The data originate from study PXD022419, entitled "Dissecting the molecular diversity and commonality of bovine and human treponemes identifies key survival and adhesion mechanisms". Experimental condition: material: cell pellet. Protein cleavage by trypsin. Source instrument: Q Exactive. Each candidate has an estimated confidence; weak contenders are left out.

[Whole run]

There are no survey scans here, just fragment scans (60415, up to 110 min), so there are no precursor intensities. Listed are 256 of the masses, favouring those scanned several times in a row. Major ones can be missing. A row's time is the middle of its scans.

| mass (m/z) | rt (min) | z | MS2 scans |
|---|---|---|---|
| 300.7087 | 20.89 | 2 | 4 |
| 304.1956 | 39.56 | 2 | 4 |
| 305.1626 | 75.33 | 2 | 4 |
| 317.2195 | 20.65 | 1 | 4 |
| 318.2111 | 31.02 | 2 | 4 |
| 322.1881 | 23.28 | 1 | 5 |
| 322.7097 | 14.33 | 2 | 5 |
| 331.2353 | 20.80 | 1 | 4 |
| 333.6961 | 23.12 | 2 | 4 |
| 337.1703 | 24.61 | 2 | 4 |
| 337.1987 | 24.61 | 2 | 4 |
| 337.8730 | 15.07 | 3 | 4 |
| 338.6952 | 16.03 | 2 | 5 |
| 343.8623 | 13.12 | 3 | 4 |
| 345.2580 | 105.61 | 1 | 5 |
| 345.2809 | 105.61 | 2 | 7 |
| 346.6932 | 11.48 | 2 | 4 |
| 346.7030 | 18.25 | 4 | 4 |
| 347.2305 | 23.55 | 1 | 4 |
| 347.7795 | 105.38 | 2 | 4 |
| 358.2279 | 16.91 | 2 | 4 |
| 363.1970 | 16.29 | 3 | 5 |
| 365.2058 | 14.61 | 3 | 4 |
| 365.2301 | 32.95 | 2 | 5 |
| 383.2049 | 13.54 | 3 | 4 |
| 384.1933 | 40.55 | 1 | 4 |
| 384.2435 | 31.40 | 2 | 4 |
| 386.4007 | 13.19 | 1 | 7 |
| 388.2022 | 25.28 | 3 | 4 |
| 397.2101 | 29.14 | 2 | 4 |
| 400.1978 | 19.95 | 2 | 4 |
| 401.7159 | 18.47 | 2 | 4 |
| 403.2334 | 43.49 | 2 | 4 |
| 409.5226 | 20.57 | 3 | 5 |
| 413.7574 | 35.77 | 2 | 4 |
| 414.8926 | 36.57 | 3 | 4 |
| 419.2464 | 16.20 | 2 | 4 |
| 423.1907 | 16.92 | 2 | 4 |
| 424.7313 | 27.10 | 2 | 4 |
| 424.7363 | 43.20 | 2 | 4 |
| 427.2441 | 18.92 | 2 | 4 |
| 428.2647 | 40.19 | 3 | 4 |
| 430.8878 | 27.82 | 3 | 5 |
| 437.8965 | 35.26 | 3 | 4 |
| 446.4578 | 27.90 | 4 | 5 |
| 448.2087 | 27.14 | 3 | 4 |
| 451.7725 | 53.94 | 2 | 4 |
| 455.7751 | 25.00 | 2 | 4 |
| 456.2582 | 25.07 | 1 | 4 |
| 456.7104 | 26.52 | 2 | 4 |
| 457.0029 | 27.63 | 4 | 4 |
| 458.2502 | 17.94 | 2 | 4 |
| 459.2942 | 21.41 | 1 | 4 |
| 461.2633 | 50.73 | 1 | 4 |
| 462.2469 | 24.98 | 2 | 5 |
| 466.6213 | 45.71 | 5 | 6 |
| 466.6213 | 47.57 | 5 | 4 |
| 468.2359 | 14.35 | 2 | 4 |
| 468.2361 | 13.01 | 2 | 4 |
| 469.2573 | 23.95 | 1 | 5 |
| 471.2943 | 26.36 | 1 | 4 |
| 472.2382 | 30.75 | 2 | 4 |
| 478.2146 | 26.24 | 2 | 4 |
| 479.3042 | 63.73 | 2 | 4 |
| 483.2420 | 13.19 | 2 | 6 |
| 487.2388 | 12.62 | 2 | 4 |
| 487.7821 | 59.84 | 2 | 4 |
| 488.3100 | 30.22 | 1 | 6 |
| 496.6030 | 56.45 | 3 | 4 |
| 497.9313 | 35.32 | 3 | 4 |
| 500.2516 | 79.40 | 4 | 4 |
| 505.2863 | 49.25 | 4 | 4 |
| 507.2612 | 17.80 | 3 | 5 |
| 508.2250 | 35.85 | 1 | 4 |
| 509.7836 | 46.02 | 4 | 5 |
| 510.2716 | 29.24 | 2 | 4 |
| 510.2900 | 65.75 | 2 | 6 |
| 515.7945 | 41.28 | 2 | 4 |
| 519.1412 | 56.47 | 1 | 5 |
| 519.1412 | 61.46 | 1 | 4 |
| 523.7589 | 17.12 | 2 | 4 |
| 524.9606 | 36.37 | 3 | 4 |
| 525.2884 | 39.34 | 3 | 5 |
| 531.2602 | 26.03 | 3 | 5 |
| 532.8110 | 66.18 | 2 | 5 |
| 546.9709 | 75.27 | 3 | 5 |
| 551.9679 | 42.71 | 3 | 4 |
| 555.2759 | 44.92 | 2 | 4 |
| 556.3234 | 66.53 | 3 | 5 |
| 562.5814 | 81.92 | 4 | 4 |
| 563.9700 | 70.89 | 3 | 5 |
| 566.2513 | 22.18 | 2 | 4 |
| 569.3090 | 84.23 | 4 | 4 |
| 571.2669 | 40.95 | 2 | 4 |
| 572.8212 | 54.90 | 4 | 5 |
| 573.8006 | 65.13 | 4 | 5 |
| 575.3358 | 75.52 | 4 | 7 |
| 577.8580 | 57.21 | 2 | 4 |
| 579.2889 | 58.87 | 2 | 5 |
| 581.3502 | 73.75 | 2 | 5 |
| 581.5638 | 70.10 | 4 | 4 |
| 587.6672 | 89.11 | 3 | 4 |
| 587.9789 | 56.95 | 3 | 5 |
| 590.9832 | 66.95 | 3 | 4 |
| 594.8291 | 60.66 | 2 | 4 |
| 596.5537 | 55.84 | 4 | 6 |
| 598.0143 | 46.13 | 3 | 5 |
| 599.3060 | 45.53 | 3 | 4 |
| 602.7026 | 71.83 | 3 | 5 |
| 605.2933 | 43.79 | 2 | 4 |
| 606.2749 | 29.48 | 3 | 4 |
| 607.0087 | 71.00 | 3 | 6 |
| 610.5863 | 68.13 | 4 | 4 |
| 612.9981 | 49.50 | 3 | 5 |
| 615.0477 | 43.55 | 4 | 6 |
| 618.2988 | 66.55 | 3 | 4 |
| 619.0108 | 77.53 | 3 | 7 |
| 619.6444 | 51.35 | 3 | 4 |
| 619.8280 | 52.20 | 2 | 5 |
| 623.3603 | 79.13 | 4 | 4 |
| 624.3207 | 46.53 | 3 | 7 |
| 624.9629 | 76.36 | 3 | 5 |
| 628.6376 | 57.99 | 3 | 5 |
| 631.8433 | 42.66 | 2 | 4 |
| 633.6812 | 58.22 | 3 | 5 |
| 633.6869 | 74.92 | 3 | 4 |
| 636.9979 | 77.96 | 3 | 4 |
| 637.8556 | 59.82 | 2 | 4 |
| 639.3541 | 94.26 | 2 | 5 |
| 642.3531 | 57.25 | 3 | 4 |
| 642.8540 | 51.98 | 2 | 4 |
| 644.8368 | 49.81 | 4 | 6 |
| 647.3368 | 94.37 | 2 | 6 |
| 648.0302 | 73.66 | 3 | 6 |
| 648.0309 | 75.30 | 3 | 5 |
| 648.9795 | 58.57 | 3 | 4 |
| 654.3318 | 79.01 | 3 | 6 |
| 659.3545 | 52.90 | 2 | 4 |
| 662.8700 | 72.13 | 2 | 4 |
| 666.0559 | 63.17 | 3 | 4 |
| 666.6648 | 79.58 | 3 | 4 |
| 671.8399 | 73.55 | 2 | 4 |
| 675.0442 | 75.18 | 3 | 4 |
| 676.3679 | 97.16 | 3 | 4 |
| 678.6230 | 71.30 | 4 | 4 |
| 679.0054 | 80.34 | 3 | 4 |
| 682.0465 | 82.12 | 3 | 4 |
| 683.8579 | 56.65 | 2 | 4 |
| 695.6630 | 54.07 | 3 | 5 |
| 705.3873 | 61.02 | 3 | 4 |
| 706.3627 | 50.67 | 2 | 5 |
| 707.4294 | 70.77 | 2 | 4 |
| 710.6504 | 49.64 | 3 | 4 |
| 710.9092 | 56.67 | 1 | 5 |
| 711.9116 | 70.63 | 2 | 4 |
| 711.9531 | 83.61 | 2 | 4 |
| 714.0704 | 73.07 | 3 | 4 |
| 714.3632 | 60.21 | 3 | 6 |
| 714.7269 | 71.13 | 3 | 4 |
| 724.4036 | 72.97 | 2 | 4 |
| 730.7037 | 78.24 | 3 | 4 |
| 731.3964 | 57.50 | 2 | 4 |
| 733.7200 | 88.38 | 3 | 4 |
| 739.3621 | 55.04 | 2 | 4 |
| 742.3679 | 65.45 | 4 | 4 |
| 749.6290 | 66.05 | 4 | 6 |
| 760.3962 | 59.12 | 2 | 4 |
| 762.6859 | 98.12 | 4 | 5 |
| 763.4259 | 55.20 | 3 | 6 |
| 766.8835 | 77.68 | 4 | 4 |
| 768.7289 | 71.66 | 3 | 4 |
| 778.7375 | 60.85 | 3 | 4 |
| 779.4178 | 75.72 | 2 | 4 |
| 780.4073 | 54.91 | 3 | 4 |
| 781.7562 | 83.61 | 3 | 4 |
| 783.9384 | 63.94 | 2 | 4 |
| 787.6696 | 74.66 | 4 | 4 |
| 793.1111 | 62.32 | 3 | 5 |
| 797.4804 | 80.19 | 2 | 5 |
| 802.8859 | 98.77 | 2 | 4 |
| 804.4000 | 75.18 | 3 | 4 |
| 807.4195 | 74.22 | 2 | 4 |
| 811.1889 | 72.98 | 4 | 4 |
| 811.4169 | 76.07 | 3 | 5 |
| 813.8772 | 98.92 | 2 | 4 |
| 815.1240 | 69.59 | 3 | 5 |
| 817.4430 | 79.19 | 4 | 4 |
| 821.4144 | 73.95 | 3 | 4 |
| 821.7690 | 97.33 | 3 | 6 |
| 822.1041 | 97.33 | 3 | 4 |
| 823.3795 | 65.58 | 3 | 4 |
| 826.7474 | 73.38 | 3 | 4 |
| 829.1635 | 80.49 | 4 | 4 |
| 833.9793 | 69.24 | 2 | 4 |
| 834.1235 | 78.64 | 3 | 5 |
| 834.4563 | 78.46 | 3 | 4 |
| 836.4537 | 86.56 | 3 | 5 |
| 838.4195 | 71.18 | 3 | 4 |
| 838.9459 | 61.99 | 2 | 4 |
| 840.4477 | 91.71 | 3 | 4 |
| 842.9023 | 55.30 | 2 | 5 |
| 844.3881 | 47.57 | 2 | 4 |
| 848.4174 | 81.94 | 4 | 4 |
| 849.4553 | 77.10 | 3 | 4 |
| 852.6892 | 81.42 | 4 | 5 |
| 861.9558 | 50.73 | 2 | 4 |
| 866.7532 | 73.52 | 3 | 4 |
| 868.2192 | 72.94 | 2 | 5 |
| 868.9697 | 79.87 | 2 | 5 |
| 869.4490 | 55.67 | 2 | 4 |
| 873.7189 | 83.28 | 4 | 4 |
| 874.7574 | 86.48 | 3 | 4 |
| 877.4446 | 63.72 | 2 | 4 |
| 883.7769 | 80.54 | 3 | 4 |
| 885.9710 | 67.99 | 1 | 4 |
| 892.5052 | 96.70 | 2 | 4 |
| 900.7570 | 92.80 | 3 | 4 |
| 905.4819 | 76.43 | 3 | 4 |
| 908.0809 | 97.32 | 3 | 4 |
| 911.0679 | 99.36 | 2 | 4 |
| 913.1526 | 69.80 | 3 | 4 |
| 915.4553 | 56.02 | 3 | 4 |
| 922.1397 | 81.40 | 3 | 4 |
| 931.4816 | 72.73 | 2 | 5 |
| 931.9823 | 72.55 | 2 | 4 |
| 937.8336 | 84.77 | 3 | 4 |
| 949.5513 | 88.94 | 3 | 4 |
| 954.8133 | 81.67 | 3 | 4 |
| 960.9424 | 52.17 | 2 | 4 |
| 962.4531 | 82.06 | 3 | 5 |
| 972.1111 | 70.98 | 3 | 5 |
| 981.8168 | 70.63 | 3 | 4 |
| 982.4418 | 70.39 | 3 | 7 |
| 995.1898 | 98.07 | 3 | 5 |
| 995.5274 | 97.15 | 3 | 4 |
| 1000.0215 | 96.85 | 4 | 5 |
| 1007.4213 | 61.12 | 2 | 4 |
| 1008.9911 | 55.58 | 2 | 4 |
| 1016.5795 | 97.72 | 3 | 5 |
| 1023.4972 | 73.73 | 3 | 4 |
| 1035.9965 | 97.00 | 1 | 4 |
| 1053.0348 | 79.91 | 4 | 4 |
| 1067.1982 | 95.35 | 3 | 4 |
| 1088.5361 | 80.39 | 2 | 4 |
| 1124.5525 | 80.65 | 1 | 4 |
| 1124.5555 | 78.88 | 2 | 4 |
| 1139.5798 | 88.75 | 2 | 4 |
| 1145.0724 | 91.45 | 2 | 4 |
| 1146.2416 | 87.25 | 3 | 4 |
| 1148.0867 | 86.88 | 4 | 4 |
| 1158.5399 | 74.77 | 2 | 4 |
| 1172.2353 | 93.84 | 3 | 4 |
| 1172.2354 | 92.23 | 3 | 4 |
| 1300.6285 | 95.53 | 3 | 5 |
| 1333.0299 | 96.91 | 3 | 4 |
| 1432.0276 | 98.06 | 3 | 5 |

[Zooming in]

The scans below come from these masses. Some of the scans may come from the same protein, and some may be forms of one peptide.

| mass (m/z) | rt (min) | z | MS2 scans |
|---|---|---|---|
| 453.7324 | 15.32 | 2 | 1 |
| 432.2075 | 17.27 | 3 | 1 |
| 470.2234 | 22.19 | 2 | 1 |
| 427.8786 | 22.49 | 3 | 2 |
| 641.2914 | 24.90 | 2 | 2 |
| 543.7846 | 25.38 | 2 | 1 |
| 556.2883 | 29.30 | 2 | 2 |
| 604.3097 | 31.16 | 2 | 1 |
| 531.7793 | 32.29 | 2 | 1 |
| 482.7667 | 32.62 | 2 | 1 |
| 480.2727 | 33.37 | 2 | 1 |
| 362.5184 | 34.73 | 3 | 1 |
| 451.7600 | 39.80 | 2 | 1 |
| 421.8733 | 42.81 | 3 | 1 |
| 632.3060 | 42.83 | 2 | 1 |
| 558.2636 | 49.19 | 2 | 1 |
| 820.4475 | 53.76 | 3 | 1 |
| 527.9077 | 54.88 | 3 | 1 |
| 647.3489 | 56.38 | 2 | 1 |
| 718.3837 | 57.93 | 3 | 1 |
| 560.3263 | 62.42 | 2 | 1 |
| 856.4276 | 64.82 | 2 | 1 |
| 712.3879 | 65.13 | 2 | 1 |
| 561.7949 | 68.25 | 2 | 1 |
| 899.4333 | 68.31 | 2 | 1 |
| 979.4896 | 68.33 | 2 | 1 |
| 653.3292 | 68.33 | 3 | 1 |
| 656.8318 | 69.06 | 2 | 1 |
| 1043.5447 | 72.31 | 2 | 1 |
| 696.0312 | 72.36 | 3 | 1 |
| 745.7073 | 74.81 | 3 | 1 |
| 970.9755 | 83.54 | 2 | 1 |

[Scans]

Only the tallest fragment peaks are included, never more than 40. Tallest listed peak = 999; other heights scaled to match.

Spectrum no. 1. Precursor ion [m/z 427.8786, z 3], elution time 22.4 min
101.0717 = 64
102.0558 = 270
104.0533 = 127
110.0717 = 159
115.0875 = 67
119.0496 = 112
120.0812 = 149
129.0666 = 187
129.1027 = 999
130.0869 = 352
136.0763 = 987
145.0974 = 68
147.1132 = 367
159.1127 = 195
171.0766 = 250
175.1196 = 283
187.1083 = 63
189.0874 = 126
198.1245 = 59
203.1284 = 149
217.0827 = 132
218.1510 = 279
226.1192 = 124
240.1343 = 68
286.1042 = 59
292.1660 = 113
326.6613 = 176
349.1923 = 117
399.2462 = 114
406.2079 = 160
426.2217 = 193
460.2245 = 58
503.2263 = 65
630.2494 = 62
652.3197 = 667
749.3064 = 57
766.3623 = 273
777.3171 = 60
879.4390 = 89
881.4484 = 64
Peak identities: imm E = 102.0558; imm H = 110.0717; y1 = 175.1196; a2 = 189.0874; b2 = 217.0827; b3-H2O = 286.1042; y5++ = 326.6613; y3 = 426.2217; y5 = 652.3197; y6 = 766.3623; y7 = 879.4390
Ranking:
1) TDSVINPENHR [very strong, 99%]

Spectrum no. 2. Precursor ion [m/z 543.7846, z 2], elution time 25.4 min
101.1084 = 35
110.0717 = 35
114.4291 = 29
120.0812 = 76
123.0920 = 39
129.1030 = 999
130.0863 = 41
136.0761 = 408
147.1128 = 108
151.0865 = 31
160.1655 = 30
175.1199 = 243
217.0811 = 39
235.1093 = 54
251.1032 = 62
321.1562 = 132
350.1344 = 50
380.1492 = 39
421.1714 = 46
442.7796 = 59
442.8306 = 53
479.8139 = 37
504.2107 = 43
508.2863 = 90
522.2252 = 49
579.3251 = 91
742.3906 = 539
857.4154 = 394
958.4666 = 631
Peak identities: a1 = 101.1084; imm Y = 136.0761; y1 = 175.1199; int TD = 217.0811; int YA = 235.1093; y2-NH3 = 321.1562; int DYA = 350.1344; int DYAA = 421.1714; y4 = 508.2863; y5 = 579.3251; y6 = 742.3906; y7 = 857.4154; y8 = 958.4666
Ranking:
1) KTDYAAVYR [very strong, 99%]

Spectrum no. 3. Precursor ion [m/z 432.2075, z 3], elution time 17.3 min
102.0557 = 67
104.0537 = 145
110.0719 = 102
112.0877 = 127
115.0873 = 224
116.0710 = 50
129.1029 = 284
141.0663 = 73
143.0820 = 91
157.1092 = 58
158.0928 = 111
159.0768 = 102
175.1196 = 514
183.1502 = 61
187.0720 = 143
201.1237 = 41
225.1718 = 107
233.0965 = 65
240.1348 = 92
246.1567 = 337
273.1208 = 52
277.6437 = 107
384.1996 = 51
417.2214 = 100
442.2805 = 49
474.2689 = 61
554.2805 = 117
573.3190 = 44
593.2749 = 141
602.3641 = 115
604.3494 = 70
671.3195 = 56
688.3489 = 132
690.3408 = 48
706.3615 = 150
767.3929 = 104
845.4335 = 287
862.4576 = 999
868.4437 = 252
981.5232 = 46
Peak identities: none made
Ranking: none found

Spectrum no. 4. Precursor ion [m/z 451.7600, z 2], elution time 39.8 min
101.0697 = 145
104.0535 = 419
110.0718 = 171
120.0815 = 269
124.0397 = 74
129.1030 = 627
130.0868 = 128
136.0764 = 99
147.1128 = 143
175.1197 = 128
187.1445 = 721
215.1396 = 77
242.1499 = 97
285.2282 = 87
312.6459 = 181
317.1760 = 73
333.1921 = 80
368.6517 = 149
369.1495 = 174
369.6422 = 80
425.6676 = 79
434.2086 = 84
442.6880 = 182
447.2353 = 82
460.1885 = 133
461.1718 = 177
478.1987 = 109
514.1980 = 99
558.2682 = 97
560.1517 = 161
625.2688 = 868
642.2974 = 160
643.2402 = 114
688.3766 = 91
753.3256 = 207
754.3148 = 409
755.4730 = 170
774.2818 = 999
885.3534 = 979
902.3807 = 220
Peak identities: imm Q = 101.0697; y1-H2O = 129.1030; y1-NH3 = 130.0868; y1 = 147.1128; a2 = 187.1445; b2 = 215.1396; y2 = 333.1921; y3 = 447.2353; y4-NH3 = 558.2682; y5 = 688.3766
Ranking:
1) TLIQNWK [very strong, 99%]

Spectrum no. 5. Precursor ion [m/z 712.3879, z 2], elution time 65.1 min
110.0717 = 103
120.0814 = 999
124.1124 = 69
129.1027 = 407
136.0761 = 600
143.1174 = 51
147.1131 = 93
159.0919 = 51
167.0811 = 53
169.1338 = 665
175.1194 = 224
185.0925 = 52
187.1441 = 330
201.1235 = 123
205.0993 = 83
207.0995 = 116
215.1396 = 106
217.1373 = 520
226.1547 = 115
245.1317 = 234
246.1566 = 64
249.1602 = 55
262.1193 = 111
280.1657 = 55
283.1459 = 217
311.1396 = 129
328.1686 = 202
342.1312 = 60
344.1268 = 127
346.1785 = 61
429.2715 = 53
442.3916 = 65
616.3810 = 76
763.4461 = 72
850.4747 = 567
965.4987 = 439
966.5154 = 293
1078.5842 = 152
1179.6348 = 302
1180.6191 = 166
Peak identities: imm F = 120.0814; y1 = 175.1194; int TI-CO = 187.1441; int SL = 201.1235; int TI = 215.1396; a2 = 217.1373; b2 = 245.1317; y2 = 246.1566; b3-H2O = 328.1686; b3 = 346.1785; y6 = 616.3810; y7 = 763.4461; y8 = 850.4747; y9 = 965.4987; y10 = 1078.5842; y11 = 1179.6348
Ranking:
1) IMTIDSFSLAVAR [very strong, 99%]

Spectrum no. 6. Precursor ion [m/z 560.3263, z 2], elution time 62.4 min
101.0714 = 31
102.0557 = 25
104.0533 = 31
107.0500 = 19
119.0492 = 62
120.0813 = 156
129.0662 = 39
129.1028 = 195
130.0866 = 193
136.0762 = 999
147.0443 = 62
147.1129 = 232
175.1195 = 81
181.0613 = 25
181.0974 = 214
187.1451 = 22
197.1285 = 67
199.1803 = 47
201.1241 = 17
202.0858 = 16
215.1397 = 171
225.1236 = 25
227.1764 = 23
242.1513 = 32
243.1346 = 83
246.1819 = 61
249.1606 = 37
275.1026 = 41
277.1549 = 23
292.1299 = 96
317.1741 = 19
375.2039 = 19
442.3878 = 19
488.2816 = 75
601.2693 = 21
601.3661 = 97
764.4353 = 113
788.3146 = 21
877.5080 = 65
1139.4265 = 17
Peak identities: a1 = 102.0557; imm Y = 136.0762; y1 = 175.1195; int LL-CO = 199.1803; a2 = 215.1397; b2-H2O = 225.1236; int LL = 227.1764; b2 = 243.1346; int LY-CO = 249.1606; int LY = 277.1549; y3 = 375.2039; y4 = 488.2816; y5 = 601.3661; y6 = 764.4353; y7 = 877.5080
Ranking:
1) ELLYLLAER [very strong, 99%]

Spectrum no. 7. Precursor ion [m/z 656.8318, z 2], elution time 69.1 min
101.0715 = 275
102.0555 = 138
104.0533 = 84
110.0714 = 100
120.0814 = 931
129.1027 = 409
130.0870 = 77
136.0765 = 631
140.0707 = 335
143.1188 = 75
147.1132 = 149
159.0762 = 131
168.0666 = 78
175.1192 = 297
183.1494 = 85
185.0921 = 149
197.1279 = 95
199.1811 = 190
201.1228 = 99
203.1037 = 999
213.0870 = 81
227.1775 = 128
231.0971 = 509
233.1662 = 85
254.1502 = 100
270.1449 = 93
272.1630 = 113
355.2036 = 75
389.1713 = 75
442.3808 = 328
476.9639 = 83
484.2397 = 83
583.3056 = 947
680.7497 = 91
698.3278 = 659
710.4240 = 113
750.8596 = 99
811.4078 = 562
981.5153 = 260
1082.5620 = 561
Peak identities: imm E = 102.0555; imm F = 120.0814; int TG = 159.0762; y1 = 175.1192; int LL-CO = 199.1811; a2 = 203.1037; b2-H2O = 213.0870; int LL = 227.1775; b2 = 231.0971; int TGL-H2O = 254.1502; int TGL = 272.1630; b4 = 389.1713; b5-H2O = 484.2397; y4 = 583.3056; y5 = 698.3278; y6 = 811.4078; y8 = 981.5153; y9 = 1082.5620
Ranking:
1) TETGLLDFFNR [very strong, 99%]

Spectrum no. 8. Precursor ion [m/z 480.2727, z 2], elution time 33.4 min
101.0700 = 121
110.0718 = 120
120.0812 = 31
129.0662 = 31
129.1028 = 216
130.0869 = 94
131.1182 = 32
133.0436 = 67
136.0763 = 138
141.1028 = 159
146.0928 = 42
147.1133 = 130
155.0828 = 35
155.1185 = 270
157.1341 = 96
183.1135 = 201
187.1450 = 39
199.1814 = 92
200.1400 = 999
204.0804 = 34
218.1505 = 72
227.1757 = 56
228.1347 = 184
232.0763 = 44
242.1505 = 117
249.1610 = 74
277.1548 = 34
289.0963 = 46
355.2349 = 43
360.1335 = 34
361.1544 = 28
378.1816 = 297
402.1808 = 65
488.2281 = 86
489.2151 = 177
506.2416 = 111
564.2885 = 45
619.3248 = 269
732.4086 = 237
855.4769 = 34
Peak identities: imm Q = 101.0700; y1-H2O = 129.1028; y1-NH3 = 130.0869; imm C(cam) = 133.0436; y1 = 147.1133; int II-CO = 199.1814; a2 = 200.1400; int C(+57.02)A-CO = 204.0804; y2 = 218.1505; int II = 227.1757; b2 = 228.1347; int C(+57.02)A = 232.0763; int LQ = 242.1505; int QC(+57.02) = 289.0963; int ILQ = 355.2349; int QC(+57.02)A = 360.1335; y3-NH3 = 361.1544; y3 = 378.1816; int LQC(+57.02) = 402.1808; y4-H2O = 488.2281; y4-NH3 = 489.2151; y4 = 506.2416; y5 = 619.3248; y6 = 732.4086
Ranking:
1) NIILQC(+57.02)AK [very strong, 99%]

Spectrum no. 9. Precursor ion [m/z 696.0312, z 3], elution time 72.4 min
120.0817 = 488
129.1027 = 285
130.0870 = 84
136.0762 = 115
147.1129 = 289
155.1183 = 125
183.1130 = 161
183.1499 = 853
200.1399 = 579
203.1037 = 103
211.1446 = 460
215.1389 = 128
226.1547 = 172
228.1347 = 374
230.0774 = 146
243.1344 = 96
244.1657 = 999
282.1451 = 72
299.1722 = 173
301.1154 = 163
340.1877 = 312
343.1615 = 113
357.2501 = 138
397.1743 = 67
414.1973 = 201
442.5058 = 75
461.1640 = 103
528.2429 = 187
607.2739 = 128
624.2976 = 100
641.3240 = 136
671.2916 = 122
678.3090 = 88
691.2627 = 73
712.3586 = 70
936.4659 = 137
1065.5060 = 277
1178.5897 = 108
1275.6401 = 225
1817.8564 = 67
Peak identities: imm F = 120.0817; y1-H2O = 129.1027; y1-NH3 = 130.0870; y1 = 147.1129; int PL-CO = 183.1499; a2 = 200.1399; int PL = 211.1446; int TL = 215.1389; y2-H2O = 226.1547; b2 = 228.1347; int DN = 230.0774; int LE = 243.1344; y2 = 244.1657; b3-NH3 = 282.1451; b3 = 299.1722; int ADN = 301.1154; int PLE = 340.1877; int DNL = 343.1615; y3 = 357.2501; b4-NH3 = 397.1743; b4 = 414.1973; b5 = 528.2429; b6-NH3 = 624.2976; b6 = 641.3240; int PLETDD = 671.2916; b7 = 712.3586; y8 = 936.4659; y9 = 1065.5060; y10 = 1178.5897; y11 = 1275.6401
Ranking:
1) NLADNLAVPLETDDFTLPK [very strong, 99%]

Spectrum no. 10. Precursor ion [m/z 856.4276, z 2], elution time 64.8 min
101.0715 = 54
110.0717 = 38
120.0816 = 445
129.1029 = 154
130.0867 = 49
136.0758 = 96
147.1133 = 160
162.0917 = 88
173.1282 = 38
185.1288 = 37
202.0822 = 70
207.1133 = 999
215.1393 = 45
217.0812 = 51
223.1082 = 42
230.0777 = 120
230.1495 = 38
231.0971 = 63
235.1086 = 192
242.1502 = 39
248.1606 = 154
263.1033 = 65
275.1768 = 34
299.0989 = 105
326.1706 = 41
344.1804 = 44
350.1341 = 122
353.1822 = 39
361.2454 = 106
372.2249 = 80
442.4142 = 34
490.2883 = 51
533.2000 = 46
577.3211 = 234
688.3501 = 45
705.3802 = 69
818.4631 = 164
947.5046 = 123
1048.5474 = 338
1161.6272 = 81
Peak identities: imm Q = 101.0715; imm F = 120.0816; y1-H2O = 129.1029; y1-NH3 = 130.0867; y1 = 147.1133; int NS = 202.0822; a2 = 207.1133; int LT = 215.1393; int SE = 217.0812; int DN = 230.0777; y2-H2O = 230.1495; int TE = 231.0971; b2 = 235.1086; int LQ = 242.1502; y2 = 248.1606; int FD = 263.1033; int LTE-H2O = 326.1706; int LTE = 344.1804; b3 = 350.1341; y3 = 361.2454; y4 = 490.2883; b5-H2O = 533.2000; y5 = 577.3211; y6-NH3 = 688.3501; y6 = 705.3802; y7 = 818.4631; y8 = 947.5046; y9 = 1048.5474; y10 = 1161.6272
Ranking:
1) SFDNSLTELQSELTK [very strong, 99%]

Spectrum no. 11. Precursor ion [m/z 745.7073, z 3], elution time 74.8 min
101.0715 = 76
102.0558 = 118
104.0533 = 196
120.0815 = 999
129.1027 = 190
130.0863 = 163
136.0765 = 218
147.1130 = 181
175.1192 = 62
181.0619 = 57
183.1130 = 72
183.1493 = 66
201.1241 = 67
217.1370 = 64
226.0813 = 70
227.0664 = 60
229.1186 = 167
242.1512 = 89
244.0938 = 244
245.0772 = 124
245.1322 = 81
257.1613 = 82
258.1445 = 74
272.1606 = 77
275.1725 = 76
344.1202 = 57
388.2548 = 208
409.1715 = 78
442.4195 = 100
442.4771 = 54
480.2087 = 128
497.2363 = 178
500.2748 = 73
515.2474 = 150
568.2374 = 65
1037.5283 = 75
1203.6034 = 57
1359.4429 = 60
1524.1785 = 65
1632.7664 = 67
Peak identities: a1 = 101.0715; imm E = 102.0558; imm M = 104.0533; imm F = 120.0815; y1-H2O = 129.1027; y1-NH3 = 130.0863; y1 = 147.1130; int IS-H2O = 183.1130; int IS = 201.1241; int IM-CO = 217.1370; b2-H2O = 226.0813; b2-NH3 = 227.0664; int DI = 229.1186; int LQ = 242.1512; b2 = 244.0938; int DE = 245.0772; int IM = 245.1322; y2-H2O = 257.1613; y2-NH3 = 258.1445; int ISA = 272.1606; y2 = 275.1725; int DNN = 344.1202; y3 = 388.2548; b5-H2O = 497.2363; b5 = 515.2474
Ranking:
1) QDISAIMIDEFQDNNILQK [strong, 90%]

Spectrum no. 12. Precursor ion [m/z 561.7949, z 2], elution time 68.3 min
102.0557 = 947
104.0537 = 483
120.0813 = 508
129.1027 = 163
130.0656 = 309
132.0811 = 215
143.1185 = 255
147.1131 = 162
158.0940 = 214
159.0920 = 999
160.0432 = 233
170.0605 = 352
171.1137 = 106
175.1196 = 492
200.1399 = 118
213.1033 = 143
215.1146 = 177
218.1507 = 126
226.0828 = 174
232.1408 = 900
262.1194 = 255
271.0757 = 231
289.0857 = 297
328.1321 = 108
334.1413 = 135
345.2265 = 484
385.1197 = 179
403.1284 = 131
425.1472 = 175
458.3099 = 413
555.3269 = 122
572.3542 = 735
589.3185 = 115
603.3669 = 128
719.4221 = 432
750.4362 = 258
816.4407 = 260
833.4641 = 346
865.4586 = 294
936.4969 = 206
Peak identities: imm M = 104.0537; imm F = 120.0813; y1-NH3 = 158.0940; imm W = 159.0920; y1 = 175.1196; int ADF = 334.1413; y5 = 603.3669; y6 = 750.4362; y7 = 865.4586; y8 = 936.4969
Ranking:
1) WADFAILMR [very strong, 99%]

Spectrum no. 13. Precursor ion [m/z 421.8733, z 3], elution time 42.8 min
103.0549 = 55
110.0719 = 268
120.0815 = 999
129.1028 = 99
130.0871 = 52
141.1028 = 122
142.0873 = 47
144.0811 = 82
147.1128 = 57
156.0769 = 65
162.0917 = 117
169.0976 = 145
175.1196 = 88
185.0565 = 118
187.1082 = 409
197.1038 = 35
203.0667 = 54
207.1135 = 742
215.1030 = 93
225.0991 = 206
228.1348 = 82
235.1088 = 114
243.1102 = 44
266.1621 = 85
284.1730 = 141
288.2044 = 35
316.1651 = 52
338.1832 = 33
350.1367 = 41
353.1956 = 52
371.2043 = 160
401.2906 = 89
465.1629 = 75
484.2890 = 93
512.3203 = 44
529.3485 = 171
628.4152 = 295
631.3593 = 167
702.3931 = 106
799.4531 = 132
Peak identities: imm H = 110.0719; imm F = 120.0815; y1-H2O = 129.1028; y1-NH3 = 130.0871; int PA-CO = 141.1028; y1 = 147.1128; int PA = 169.0976; int SH-CO = 197.1038; a2 = 207.1135; int SH = 225.0991; b2 = 235.1088; y2-H2O = 266.1621; y2 = 284.1730; int PAF = 316.1651; int LSH = 338.1832; b3 = 350.1367; y3-H2O = 353.1956; y3 = 371.2043; b4 = 465.1629; y4 = 484.2890; y5 = 631.3593; y6 = 702.3931; y7 = 799.4531
Ranking:
1) SFDDPAFLSHK [very strong, 99%]

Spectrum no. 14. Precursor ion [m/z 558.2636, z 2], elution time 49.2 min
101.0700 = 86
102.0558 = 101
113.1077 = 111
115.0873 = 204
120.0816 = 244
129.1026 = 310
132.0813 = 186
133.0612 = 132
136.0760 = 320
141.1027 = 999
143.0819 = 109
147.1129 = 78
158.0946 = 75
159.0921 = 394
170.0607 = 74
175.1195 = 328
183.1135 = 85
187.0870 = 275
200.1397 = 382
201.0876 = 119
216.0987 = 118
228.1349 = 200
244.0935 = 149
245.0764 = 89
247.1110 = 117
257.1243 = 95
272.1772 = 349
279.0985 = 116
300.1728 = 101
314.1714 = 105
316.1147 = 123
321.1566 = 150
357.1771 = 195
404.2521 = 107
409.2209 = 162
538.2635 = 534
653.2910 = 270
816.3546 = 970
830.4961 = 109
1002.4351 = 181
Peak identities: imm E = 102.0558; imm Y = 136.0760; y1-NH3 = 158.0946; imm W = 159.0921; y1 = 175.1195; int EA = 201.0876; int DE = 245.0764; a2 = 272.1772; int YD = 279.0985; b2 = 300.1728; int DEA = 316.1147; y2-NH3 = 321.1566; y3 = 409.2209; y4 = 538.2635; y5 = 653.2910; y6 = 816.3546; y7 = 1002.4351
Ranking:
1) LWYDEAYR [very strong, 99%]

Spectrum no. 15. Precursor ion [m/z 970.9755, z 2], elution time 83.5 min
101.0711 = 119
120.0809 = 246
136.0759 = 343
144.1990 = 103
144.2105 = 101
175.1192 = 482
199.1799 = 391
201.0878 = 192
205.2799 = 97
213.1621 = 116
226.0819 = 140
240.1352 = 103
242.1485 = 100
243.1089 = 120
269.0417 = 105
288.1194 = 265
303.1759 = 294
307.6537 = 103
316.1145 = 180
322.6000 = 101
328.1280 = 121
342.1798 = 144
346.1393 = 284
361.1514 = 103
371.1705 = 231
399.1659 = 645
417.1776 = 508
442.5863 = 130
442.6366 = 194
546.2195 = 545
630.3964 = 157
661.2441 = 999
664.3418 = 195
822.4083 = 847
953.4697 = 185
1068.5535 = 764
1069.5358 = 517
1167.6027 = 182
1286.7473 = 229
Peak identities: imm Q = 101.0711; imm F = 120.0809; imm Y = 136.0759; y1 = 175.1192; int AE = 201.0878; int SAE = 288.1194; y3 = 303.1759; int AED = 316.1145; b3-H2O = 328.1280; b3 = 346.1393; b4-H2O = 399.1659; b4 = 417.1776; b5 = 546.2195; b6 = 661.2441; y6 = 664.3418; y8 = 822.4083; y10 = 1068.5535; y11 = 1167.6027
Ranking:
1) (-17.03)-QFSAEDLVVFGTPTYAGR [very strong, 99%]

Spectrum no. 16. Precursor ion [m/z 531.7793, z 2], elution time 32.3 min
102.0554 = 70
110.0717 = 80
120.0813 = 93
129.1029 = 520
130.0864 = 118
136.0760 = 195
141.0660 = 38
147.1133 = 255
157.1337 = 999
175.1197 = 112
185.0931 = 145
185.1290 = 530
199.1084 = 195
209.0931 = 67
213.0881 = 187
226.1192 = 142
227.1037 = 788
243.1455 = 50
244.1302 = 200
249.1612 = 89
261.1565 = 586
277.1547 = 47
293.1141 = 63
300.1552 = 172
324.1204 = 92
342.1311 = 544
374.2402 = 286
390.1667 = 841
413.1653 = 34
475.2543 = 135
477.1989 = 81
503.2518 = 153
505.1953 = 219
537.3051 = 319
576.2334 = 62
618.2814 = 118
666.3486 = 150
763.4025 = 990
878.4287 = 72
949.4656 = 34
Peak identities: imm E = 102.0554; y1-H2O = 129.1029; y1-NH3 = 130.0864; imm Y = 136.0760; y1 = 147.1133; a2 = 157.1337; int DP-CO = 185.0931; b2 = 185.1290; int PE-CO = 199.1084; int PE-H2O = 209.0931; int DP = 213.0881; int PE = 227.1037; y2-H2O = 243.1455; y2-NH3 = 244.1302; int YI-CO = 249.1612; y2 = 261.1565; int YI = 277.1547; int EY = 293.1141; b3 = 300.1552; int DPE-H2O = 324.1204; int DPE = 342.1311; y3 = 374.2402; int PEY = 390.1667; int ADPE = 413.1653; int PEYI = 503.2518; int DPEY = 505.1953; y4 = 537.3051; y5 = 666.3486; y6 = 763.4025; y7 = 878.4287; y8 = 949.4656
Ranking:
1) LADPEYINK [very strong, 99%]

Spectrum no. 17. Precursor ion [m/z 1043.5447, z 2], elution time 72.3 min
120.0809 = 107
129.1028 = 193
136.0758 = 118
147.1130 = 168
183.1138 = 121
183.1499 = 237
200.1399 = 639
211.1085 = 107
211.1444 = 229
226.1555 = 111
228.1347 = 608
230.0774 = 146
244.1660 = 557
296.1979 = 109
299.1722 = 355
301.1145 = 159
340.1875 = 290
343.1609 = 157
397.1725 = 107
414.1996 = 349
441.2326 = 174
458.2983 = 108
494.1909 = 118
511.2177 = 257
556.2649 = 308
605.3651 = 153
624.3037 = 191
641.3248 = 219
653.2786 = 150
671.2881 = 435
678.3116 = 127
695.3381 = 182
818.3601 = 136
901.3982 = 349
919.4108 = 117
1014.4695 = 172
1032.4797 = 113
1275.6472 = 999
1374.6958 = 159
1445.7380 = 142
Same neutral mass as scan 9, in a different charge state and at about the same time. Recurring here: scan 9's b2, b3, b4, b6, y1, y2 and y11.
Peak identities: imm F = 120.0809; y1-H2O = 129.1028; y1 = 147.1130; int PL-CO = 183.1499; a2 = 200.1399; b2-NH3 = 211.1085; int PL = 211.1444; y2-H2O = 226.1555; b2 = 228.1347; int DN = 230.0774; y2 = 244.1660; b3 = 299.1722; int ADN = 301.1145; int PLE = 340.1875; int DNL = 343.1609; b4-NH3 = 397.1725; b4 = 414.1996; int PLET = 441.2326; y4 = 458.2983; b5-NH3 = 511.2177; int PLETD = 556.2649; y5 = 605.3651; b6-NH3 = 624.3037; b6 = 641.3248; int PLETDD = 671.2881; b7-NH3 = 695.3381; y11 = 1275.6472
Ranking:
1) NLADNLAVPLETDDFTLPK [very strong, 99%]

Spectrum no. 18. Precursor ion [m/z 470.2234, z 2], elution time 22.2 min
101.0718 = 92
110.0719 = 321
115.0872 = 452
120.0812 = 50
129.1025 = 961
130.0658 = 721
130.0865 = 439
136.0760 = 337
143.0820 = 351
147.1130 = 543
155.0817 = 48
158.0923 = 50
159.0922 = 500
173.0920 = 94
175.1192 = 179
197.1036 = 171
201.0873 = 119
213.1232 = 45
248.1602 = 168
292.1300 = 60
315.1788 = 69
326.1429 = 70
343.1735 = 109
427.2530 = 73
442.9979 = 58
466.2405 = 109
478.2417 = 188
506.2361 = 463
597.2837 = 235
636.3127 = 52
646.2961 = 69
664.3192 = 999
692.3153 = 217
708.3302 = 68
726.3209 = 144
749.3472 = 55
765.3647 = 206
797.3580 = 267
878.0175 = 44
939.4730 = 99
Peak identities: imm Q = 101.0718; a2 = 115.0872; imm Y = 136.0760; b2 = 143.0820; y1-NH3 = 158.0923; y1 = 175.1192; y3 = 466.2405; y4 = 597.2837; y5 = 726.3209; y6 = 797.3580
Ranking:
1) AAAEMYQR [very strong, 99%]

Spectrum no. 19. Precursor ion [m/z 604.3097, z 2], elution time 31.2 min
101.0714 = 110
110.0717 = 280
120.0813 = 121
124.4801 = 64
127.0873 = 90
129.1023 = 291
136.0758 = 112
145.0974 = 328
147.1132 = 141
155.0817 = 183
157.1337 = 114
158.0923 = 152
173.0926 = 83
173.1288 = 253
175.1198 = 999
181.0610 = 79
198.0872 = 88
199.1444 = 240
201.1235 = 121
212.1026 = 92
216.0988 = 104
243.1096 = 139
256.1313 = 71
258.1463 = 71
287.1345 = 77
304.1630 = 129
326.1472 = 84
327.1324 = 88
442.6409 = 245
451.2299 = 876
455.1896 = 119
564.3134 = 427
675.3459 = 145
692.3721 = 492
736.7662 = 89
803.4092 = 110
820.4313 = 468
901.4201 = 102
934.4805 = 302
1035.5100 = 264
Peak identities: imm Q = 101.0714; imm F = 120.0813; a2 = 145.0974; b2-H2O = 155.0817; y1-NH3 = 158.0923; b2 = 173.0926; y1 = 175.1198; int TN-H2O = 198.0872; int TN = 216.0988; int NQ = 243.1096; b3-H2O = 256.1313; y2-NH3 = 287.1345; y2 = 304.1630; y3 = 451.2299; y4 = 564.3134; y5-NH3 = 675.3459; y5 = 692.3721; y6-NH3 = 803.4092; y6 = 820.4313; y7 = 934.4805; y8 = 1035.5100
Ranking:
1) ATTNQQIFER [very strong, 99%]

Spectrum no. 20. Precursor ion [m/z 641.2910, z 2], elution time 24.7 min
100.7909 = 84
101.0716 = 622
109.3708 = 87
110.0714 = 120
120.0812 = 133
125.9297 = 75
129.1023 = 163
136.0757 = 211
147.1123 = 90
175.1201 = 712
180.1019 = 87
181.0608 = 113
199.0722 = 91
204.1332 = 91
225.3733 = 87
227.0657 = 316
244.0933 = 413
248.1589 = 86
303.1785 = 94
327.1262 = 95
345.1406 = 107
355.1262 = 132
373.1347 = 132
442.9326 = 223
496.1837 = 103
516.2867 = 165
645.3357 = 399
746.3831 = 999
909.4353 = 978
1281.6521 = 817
Peak identities: imm Q = 101.0716; imm Y = 136.0757; y1 = 175.1201; b2-H2O = 227.0657; int DQ = 244.0933; y2 = 303.1785; a3 = 345.1406; b3-H2O = 355.1262; b3 = 373.1347; y4 = 516.2867; y5 = 645.3357; y6 = 746.3831; y7 = 909.4353
Ranking:
1) EDQYTENVQR [very strong, 99%]

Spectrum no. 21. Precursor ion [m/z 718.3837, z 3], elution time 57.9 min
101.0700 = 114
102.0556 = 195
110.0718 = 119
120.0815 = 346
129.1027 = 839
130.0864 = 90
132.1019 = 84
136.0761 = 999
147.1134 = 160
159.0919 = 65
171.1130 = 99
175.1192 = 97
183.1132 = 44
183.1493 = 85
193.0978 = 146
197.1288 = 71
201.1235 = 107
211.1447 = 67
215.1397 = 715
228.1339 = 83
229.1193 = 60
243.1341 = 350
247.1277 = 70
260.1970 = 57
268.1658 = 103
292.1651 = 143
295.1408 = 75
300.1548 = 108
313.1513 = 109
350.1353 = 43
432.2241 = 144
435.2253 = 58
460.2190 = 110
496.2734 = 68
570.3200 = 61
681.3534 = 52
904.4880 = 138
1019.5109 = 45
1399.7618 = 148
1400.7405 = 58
Peak identities: imm Q = 101.0700; imm E = 102.0556; imm F = 120.0815; y1-H2O = 129.1027; y1-NH3 = 130.0864; imm Y = 136.0761; y1 = 147.1134; int LG = 171.1130; int PL-CO = 183.1493; int LD-CO = 201.1235; int PL = 211.1447; a2 = 215.1397; int LD = 229.1193; b2 = 243.1341; y2 = 260.1970; int PLG = 268.1658; int YK = 292.1651; int PTN-H2O = 295.1408; b3 = 300.1548; int PTN = 313.1513; int EGY = 350.1353; int PTNF = 460.2190; int PLGLD = 496.2734; y8 = 904.4880; y9 = 1019.5109; y13 = 1399.7618
Ranking:
1) LEGYYKPLGLDGQPTNFLK [strong, 90%]

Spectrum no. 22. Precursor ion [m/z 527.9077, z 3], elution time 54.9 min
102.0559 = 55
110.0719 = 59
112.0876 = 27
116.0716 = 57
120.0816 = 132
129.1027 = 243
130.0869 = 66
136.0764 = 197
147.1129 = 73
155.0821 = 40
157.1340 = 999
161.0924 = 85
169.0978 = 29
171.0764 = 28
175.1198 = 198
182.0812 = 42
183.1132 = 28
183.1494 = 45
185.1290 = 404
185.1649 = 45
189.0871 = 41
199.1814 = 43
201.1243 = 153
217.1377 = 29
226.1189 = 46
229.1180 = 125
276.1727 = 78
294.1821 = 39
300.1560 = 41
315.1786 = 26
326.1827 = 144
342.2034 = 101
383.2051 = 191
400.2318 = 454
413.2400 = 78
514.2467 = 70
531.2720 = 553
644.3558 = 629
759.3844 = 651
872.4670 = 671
Peak identities: none made
Ranking: unidentified
Some peaks fit a peptide that may have been co-isolated: AILDIMGPAR (2+, m/z 528.80): y1 = 175.1198; b2 = 185.1290; y4 = 400.2318; b4 = 413.2400; y5 = 531.2720; y6 = 644.3558; y7 = 759.3844; y8 = 872.4670

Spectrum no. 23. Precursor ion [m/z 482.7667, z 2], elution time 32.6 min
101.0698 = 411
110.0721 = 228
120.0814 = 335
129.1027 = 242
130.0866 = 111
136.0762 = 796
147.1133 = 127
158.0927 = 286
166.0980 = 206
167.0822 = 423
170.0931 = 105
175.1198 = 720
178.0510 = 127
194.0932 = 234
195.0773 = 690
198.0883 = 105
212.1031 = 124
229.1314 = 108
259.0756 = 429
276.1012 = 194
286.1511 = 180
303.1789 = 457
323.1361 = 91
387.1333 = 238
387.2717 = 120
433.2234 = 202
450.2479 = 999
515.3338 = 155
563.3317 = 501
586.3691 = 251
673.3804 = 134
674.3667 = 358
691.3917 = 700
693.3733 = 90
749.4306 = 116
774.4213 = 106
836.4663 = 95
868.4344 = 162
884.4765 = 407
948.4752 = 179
Peak identities: a1 = 101.0698; imm Y = 136.0762; y1-NH3 = 158.0927; y1 = 175.1198; b2-H2O = 198.0883; y3 = 387.2717; y4 = 515.3338; y5 = 586.3691; y6 = 749.4306; y7 = 836.4663
Ranking:
1) QSYAQVLR [very strong, 99%]
Probably co-isolated: QM(+15.99)QLFGAR (2+, m/z 483.75): b2 = 276.1012; y3 = 303.1789; y4 = 450.2479; y5 = 563.3317; y6 = 691.3917

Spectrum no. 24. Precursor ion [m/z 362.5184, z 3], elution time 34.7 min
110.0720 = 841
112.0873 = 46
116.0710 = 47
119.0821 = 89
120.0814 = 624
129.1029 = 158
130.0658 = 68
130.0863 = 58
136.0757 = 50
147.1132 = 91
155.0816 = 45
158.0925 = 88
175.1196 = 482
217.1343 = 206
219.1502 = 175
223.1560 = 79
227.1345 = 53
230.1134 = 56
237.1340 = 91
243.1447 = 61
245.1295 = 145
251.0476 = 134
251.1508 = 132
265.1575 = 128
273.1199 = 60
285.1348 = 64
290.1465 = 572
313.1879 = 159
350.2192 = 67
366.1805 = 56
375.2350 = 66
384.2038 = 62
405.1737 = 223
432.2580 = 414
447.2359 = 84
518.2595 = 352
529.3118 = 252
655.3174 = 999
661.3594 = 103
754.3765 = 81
Peak identities: imm H = 110.0720; imm R-NH3 = 112.0873; imm F = 120.0814; y1-NH3 = 158.0925; y1 = 175.1196; int PF-CO = 217.1343; int HL-CO = 223.1560; int VH = 237.1340; int PF = 245.1295; int HL = 251.1508; y2-NH3 = 273.1199; y2 = 290.1465; int VHL = 350.2192; int HLD = 366.1805; int FVH = 384.2038; y3 = 405.1737; y4 = 518.2595; y5 = 655.3174
Ranking:
1) SPFVHLDDR [very strong, 99%]

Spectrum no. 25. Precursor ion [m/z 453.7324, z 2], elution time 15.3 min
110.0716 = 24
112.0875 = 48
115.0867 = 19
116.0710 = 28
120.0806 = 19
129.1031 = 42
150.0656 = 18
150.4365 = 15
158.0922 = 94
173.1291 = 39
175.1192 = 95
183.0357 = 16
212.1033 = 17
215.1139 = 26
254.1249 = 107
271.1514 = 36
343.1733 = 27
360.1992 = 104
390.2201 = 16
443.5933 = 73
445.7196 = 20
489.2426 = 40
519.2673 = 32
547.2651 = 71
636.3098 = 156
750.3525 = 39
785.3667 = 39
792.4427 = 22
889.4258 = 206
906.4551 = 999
Peak identities: imm R-NH3 = 112.0875; imm F = 120.0806; y1-NH3 = 158.0922; y1 = 175.1192; y2-NH3 = 215.1139; b2-NH3 = 254.1249; b2 = 271.1514; y3-NH3 = 343.1733; y3 = 360.1992; y4 = 489.2426; a4 = 519.2673; b4 = 547.2651; y5 = 636.3098; p = 906.4551
Ranking:
1) NRFEQGR [very strong, 99%]

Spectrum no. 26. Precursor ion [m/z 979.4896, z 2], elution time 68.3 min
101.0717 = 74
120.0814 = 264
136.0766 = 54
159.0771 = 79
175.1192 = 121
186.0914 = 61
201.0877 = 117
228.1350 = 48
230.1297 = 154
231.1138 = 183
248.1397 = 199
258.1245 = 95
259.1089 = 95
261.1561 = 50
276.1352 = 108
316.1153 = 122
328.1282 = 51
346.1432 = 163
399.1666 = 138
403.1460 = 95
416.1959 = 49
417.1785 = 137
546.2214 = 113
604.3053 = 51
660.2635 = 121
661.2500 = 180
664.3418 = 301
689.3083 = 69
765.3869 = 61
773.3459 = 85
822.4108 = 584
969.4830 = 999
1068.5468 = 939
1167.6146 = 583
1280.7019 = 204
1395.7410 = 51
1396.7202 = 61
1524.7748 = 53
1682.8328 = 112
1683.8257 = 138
Against scan 15, the neutral mass is about 17.03 Da heavier. The peaks in common include scan 15's y1, y6, y8, y10 and y11.
Peak identities: a1 = 101.0717; imm F = 120.0814; imm Y = 136.0766; int SA = 159.0771; y1 = 175.1192; int AE = 201.0877; a2 = 248.1397; b2-H2O = 258.1245; b2-NH3 = 259.1089; b2 = 276.1352; int AED = 316.1153; b3-NH3 = 346.1432; int SAED = 403.1460; b4-H2O = 416.1959; b4-NH3 = 417.1785; b5-NH3 = 546.2214; b6-H2O = 660.2635; b6-NH3 = 661.2500; y6 = 664.3418; y7 = 765.3869; b7-H2O = 773.3459; y8 = 822.4108; y9 = 969.4830; y10 = 1068.5468; y11 = 1167.6146; y12 = 1280.7019; y13 = 1395.7410; y14 = 1524.7748; y16 = 1682.8328; y16 isotope = 1683.8257
Ranking:
1) QFSAEDLVVFGTPTYAGR [very strong, 99%]

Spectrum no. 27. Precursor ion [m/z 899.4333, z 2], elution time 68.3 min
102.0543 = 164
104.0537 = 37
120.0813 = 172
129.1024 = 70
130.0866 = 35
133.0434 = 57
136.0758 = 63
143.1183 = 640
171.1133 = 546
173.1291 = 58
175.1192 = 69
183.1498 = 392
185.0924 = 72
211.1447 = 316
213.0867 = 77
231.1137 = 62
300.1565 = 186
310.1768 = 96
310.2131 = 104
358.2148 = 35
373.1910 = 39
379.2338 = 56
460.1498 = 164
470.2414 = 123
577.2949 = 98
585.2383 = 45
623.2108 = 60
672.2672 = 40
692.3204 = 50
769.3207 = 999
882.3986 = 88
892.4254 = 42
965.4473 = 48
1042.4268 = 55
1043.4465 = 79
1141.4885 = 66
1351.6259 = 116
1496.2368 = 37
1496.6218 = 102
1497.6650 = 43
Peak identities: imm E = 102.0543; imm F = 120.0813; y1-H2O = 129.1024; y1-NH3 = 130.0866; imm C(cam) = 133.0434; imm Y = 136.0758; a2 = 143.1183; b2 = 171.1133; int PI-CO = 183.1498; int PS = 185.0924; int PI = 211.1447; b3 = 300.1565; y2 = 310.1768; int PIV = 310.2131; int FPI = 358.2148; int IVC(+57.02) = 373.1910; int PSC(+57.02)D = 460.1498; int PIVC(+57.02) = 470.2414; y4 = 585.2383; int PSC(+57.02)DY = 623.2108; y5 = 672.2672; y6 = 769.3207; y7 = 882.3986; y8 = 1042.4268; y9 = 1141.4885; y11 = 1351.6259
Ranking:
1) GLEFPIVC(+57.02)IPSC(+57.02)DYK [very strong, 99%]

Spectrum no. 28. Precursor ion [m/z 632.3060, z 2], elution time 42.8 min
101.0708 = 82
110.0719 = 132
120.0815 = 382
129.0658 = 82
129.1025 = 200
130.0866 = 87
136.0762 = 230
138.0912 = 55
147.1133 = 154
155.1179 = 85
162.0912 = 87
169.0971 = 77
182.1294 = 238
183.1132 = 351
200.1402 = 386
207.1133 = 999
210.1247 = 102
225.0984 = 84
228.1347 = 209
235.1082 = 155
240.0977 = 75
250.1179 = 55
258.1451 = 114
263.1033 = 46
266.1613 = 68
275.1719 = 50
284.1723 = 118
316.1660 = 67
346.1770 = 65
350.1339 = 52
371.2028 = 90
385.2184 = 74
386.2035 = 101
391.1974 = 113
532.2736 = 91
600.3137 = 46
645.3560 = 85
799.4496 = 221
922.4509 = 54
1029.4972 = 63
The same neutral mass as scan 13, at another charge and at about the same time. Shared peaks include that scan's b2, b3, y1, y2, y3 and y7.
Peak identities: imm H = 110.0719; imm F = 120.0815; y1-H2O = 129.1025; y1-NH3 = 130.0866; y1 = 147.1133; int PA = 169.0971; a2 = 207.1133; int SH = 225.0984; b2 = 235.1082; int FD = 263.1033; y2-H2O = 266.1613; y2 = 284.1723; int PAF = 316.1660; b3 = 350.1339; y3 = 371.2028; y7 = 799.4496; y9 = 1029.4972
Ranking:
1) SFDDPAFLSHK [very strong, 99%]

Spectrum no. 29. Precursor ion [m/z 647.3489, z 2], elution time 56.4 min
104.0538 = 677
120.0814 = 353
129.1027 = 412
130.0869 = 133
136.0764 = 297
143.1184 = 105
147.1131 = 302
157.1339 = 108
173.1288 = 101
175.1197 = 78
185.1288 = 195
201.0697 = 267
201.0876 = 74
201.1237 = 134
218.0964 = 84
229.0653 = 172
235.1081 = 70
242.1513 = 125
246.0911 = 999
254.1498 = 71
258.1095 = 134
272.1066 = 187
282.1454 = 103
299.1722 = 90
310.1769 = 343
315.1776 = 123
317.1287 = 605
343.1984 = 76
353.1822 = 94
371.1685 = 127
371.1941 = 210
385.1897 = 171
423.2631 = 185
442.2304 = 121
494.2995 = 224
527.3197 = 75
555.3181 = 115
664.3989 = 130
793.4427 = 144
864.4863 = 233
Peak identities: imm M = 104.0538; y1-H2O = 129.1027; y1-NH3 = 130.0869; imm Y = 136.0764; y1 = 147.1131; int AL-CO = 157.1339; int AL = 185.1288; int AE = 201.0876; a2 = 218.0964; b2-NH3 = 229.0653; int GIA = 242.1513; b2 = 246.0911; int AEG = 258.1095; int NAL = 299.1722; y2 = 310.1769; b3 = 317.1287; int LAEG = 371.1941; y3 = 423.2631; y4 = 494.2995; y6 = 664.3989; y7 = 793.4427; y8 = 864.4863
Ranking:
1) MNALAEGIALYK [very strong, 99%]

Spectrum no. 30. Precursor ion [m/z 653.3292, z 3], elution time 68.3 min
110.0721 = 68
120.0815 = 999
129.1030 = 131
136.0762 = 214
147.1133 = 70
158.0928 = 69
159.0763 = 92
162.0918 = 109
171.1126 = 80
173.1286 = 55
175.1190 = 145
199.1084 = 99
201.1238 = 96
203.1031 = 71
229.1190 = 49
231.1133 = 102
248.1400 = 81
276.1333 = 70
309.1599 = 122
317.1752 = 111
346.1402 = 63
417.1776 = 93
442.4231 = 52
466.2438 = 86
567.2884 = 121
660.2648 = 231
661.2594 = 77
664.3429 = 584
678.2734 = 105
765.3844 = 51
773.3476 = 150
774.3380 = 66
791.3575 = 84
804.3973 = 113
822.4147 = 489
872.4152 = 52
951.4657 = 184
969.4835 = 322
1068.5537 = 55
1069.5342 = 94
The same neutral mass as scan 26, in a different charge state and at about the same time. Shared peaks include that scan's b2, y1, y6, y7, y8, y9 and y10.
Peak identities: imm F = 120.0815; imm Y = 136.0762; y1-NH3 = 158.0928; int SA = 159.0763; int TP-CO = 171.1126; y1 = 175.1190; int TP = 199.1084; int DL-CO = 201.1238; int DL = 229.1190; a2 = 248.1400; b2 = 276.1333; b3-NH3 = 346.1402; b4-NH3 = 417.1776; y4 = 466.2438; y5 = 567.2884; b6-H2O = 660.2648; b6-NH3 = 661.2594; y6 = 664.3429; b6 = 678.2734; y7 = 765.3844; b7-H2O = 773.3476; b7-NH3 = 774.3380; b7 = 791.3575; y8-H2O = 804.3973; y8 = 822.4147; b8-H2O = 872.4152; y9-H2O = 951.4657; y9 = 969.4835; y10 = 1068.5537
Ranking:
1) QFSAEDLVVFGTPTYAGR [very strong, 99%]

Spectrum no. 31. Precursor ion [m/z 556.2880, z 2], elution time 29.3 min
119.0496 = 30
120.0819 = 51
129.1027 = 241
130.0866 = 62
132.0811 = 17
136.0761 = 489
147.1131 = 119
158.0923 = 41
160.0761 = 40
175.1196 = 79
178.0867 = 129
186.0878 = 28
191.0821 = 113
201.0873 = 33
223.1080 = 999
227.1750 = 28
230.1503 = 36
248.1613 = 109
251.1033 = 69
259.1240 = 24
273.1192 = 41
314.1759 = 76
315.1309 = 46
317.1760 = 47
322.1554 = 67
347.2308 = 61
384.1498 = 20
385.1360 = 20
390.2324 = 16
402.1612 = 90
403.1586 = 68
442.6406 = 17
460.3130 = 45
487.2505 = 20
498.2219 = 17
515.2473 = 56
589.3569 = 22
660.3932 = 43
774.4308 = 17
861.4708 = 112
Peak identities: y1-H2O = 129.1027; y1-NH3 = 130.0866; imm Y = 136.0761; y1 = 147.1131; int NA-CO = 158.0923; int NA = 186.0878; int AE = 201.0873; a2 = 223.1080; y2-H2O = 230.1503; y2 = 248.1613; b2 = 251.1033; int SNA = 273.1192; int NAE = 315.1309; y3 = 347.2308; int SNAE = 402.1612; y4 = 460.3130; y5 = 589.3569; y6 = 660.3932; y7 = 774.4308; y8 = 861.4708
Ranking:
1) SYSNAELVTK [very strong, 99%]

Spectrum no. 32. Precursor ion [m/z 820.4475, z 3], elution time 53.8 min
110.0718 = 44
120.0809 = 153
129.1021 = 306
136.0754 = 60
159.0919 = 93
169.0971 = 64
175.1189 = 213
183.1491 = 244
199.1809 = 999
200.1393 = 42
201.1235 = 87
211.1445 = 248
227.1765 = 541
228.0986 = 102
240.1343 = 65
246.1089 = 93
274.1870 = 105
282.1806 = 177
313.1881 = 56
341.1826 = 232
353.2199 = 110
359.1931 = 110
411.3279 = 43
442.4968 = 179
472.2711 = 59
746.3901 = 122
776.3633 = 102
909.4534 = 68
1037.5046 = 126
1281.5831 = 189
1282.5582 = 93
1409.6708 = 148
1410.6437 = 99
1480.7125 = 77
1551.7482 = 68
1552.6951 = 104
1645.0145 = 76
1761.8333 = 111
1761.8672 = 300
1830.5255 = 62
Against scan 20, the neutral mass is about 1177.75 Da heavier. Shared peaks include that scan's y1, y6 and y7.
Peak identities: imm Y = 136.0754; y1 = 175.1189; int LP-CO = 183.1491; a2 = 199.1809; int AK = 200.1393; int IS = 201.1235; int LP = 211.1445; b2 = 227.1765; int SGT-H2O = 228.0986; int SGT = 246.1089; int PIA = 282.1806; int PIAA = 353.2199; int ISGT = 359.1931; y6 = 746.3901; y13++ = 776.3633; y7 = 909.4534; y8 = 1037.5046; y10 = 1281.5831; y11 = 1409.6708; y12 = 1480.7125; y13 = 1551.7482; y15 = 1761.8672
Ranking:
1) LIISGTLPIAAKEDQYTENVQR [strong, 90%]

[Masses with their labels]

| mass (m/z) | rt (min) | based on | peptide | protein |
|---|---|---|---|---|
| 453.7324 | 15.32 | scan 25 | NRFEQGR | DNA 3'-5' helicase (A0AAE6IS36) |
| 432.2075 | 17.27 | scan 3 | unassigned | - |
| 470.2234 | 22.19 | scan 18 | AAAEMYQR | DNA 3'-5' helicase (A0AAE6IS36) |
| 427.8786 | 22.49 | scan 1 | TDSVINPENHR | DNA 3'-5' helicase (A0AAE6IS36) |
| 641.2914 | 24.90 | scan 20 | EDQYTENVQR | DNA 3'-5' helicase (A0AAE6IS36) |
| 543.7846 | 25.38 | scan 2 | KTDYAAVYR | DNA 3'-5' helicase (A0AAE6IS36) |
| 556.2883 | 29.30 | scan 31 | SYSNAELVTK | DNA 3'-5' helicase (A0AAE6IS36) |
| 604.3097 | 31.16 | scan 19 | ATTNQQIFER | DNA 3'-5' helicase (A0AAE6IS36) |
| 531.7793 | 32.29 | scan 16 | LADPEYINK | Flagellar biosynthesis anti-sigma factor FlgM (A0A0B7GVV8) |
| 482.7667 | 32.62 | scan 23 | QSYAQVLR | DNA 3'-5' helicase (A0AAE6IS36) |
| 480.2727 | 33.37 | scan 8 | NIILQC(+57.02)AK | Ferredoxin (A0AAE6IV02) |
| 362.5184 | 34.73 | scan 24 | SPFVHLDDR | DNA 3'-5' helicase (A0AAE6IS36) |
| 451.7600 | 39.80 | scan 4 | TLIQNWK | Uncharacterized protein (A0A0B7GUJ0) |
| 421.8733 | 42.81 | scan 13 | SFDDPAFLSHK | Ferredoxin (A0AAE6IV02) |
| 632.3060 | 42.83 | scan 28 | SFDDPAFLSHK | Ferredoxin (A0AAE6IV02) |
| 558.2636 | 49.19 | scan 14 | LWYDEAYR | DNA 3'-5' helicase (A0AAE6IS36) |
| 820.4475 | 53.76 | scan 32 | LIISGTLPIAAKEDQYTENVQR | DNA 3'-5' helicase (A0AAE6IS36) |
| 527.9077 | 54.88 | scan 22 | unassigned | - |
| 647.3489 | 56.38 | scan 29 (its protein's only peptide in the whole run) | MNALAEGIALYK | Tetratricopeptide repeat protein (A0A0B7H187) (rests on one peptide) |
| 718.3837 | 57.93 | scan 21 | LEGYYKPLGLDGQPTNFLK | Ferredoxin (A0AAE6IV02) |
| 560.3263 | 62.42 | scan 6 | ELLYLLAER | DNA 3'-5' helicase (A0AAE6IS36) |
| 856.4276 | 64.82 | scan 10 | SFDNSLTELQSELTK | Ferredoxin (A0AAE6IV02) |
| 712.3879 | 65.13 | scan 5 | IMTIDSFSLAVAR | DNA 3'-5' helicase (A0AAE6IS36) |
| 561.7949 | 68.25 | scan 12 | WADFAILMR | DNA 3'-5' helicase (A0AAE6IS36) |
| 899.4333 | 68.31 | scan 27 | GLEFPIVC(+57.02)IPSC(+57.02)DYK | DNA 3'-5' helicase (A0AAE6IS36) |
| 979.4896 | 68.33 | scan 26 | QFSAEDLVVFGTPTYAGR | Ferredoxin (A0AAE6IV02) |
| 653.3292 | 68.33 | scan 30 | QFSAEDLVVFGTPTYAGR | Ferredoxin (A0AAE6IV02) |
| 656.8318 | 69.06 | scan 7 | TETGLLDFFNR | DNA 3'-5' helicase (A0AAE6IS36) |
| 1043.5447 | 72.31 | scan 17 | NLADNLAVPLETDDFTLPK | Ferredoxin (A0AAE6IV02) |
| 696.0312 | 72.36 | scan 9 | NLADNLAVPLETDDFTLPK | Ferredoxin (A0AAE6IV02) |
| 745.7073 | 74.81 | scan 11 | QDISAIMIDEFQDNNILQK | DNA 3'-5' helicase (A0AAE6IS36) |
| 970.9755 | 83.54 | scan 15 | (-17.03)-QFSAEDLVVFGTPTYAGR | Ferredoxin (A0AAE6IV02) |

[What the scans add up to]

- Scans 1, 2, 5, 6, 7, 11, 12, 14, 18, 19, 20, 23, 24, 25, 27, 31 and 32: 17 peptides of DNA 3'-5' helicase (FUT82_04030, A0AAE6IS36, Treponema phagedenis). These scans cover residues 63-70, 95-107, 350-377, 441-451, 570-588, 628-644, 671-677, 689-706, 780-794, 861-882, 945-953 and 1086-1096 of its 1138 residues.
- Scans 8, 9, 10, 13, 15, 17, 21, 26, 28 and 30: 6 peptides of Ferredoxin (FUT82_13115, A0AAE6IV02, Treponema phagedenis). These scans cover residues 20-46, 53-70, 100-114, 175-193 and 246-256 of its 273 residues.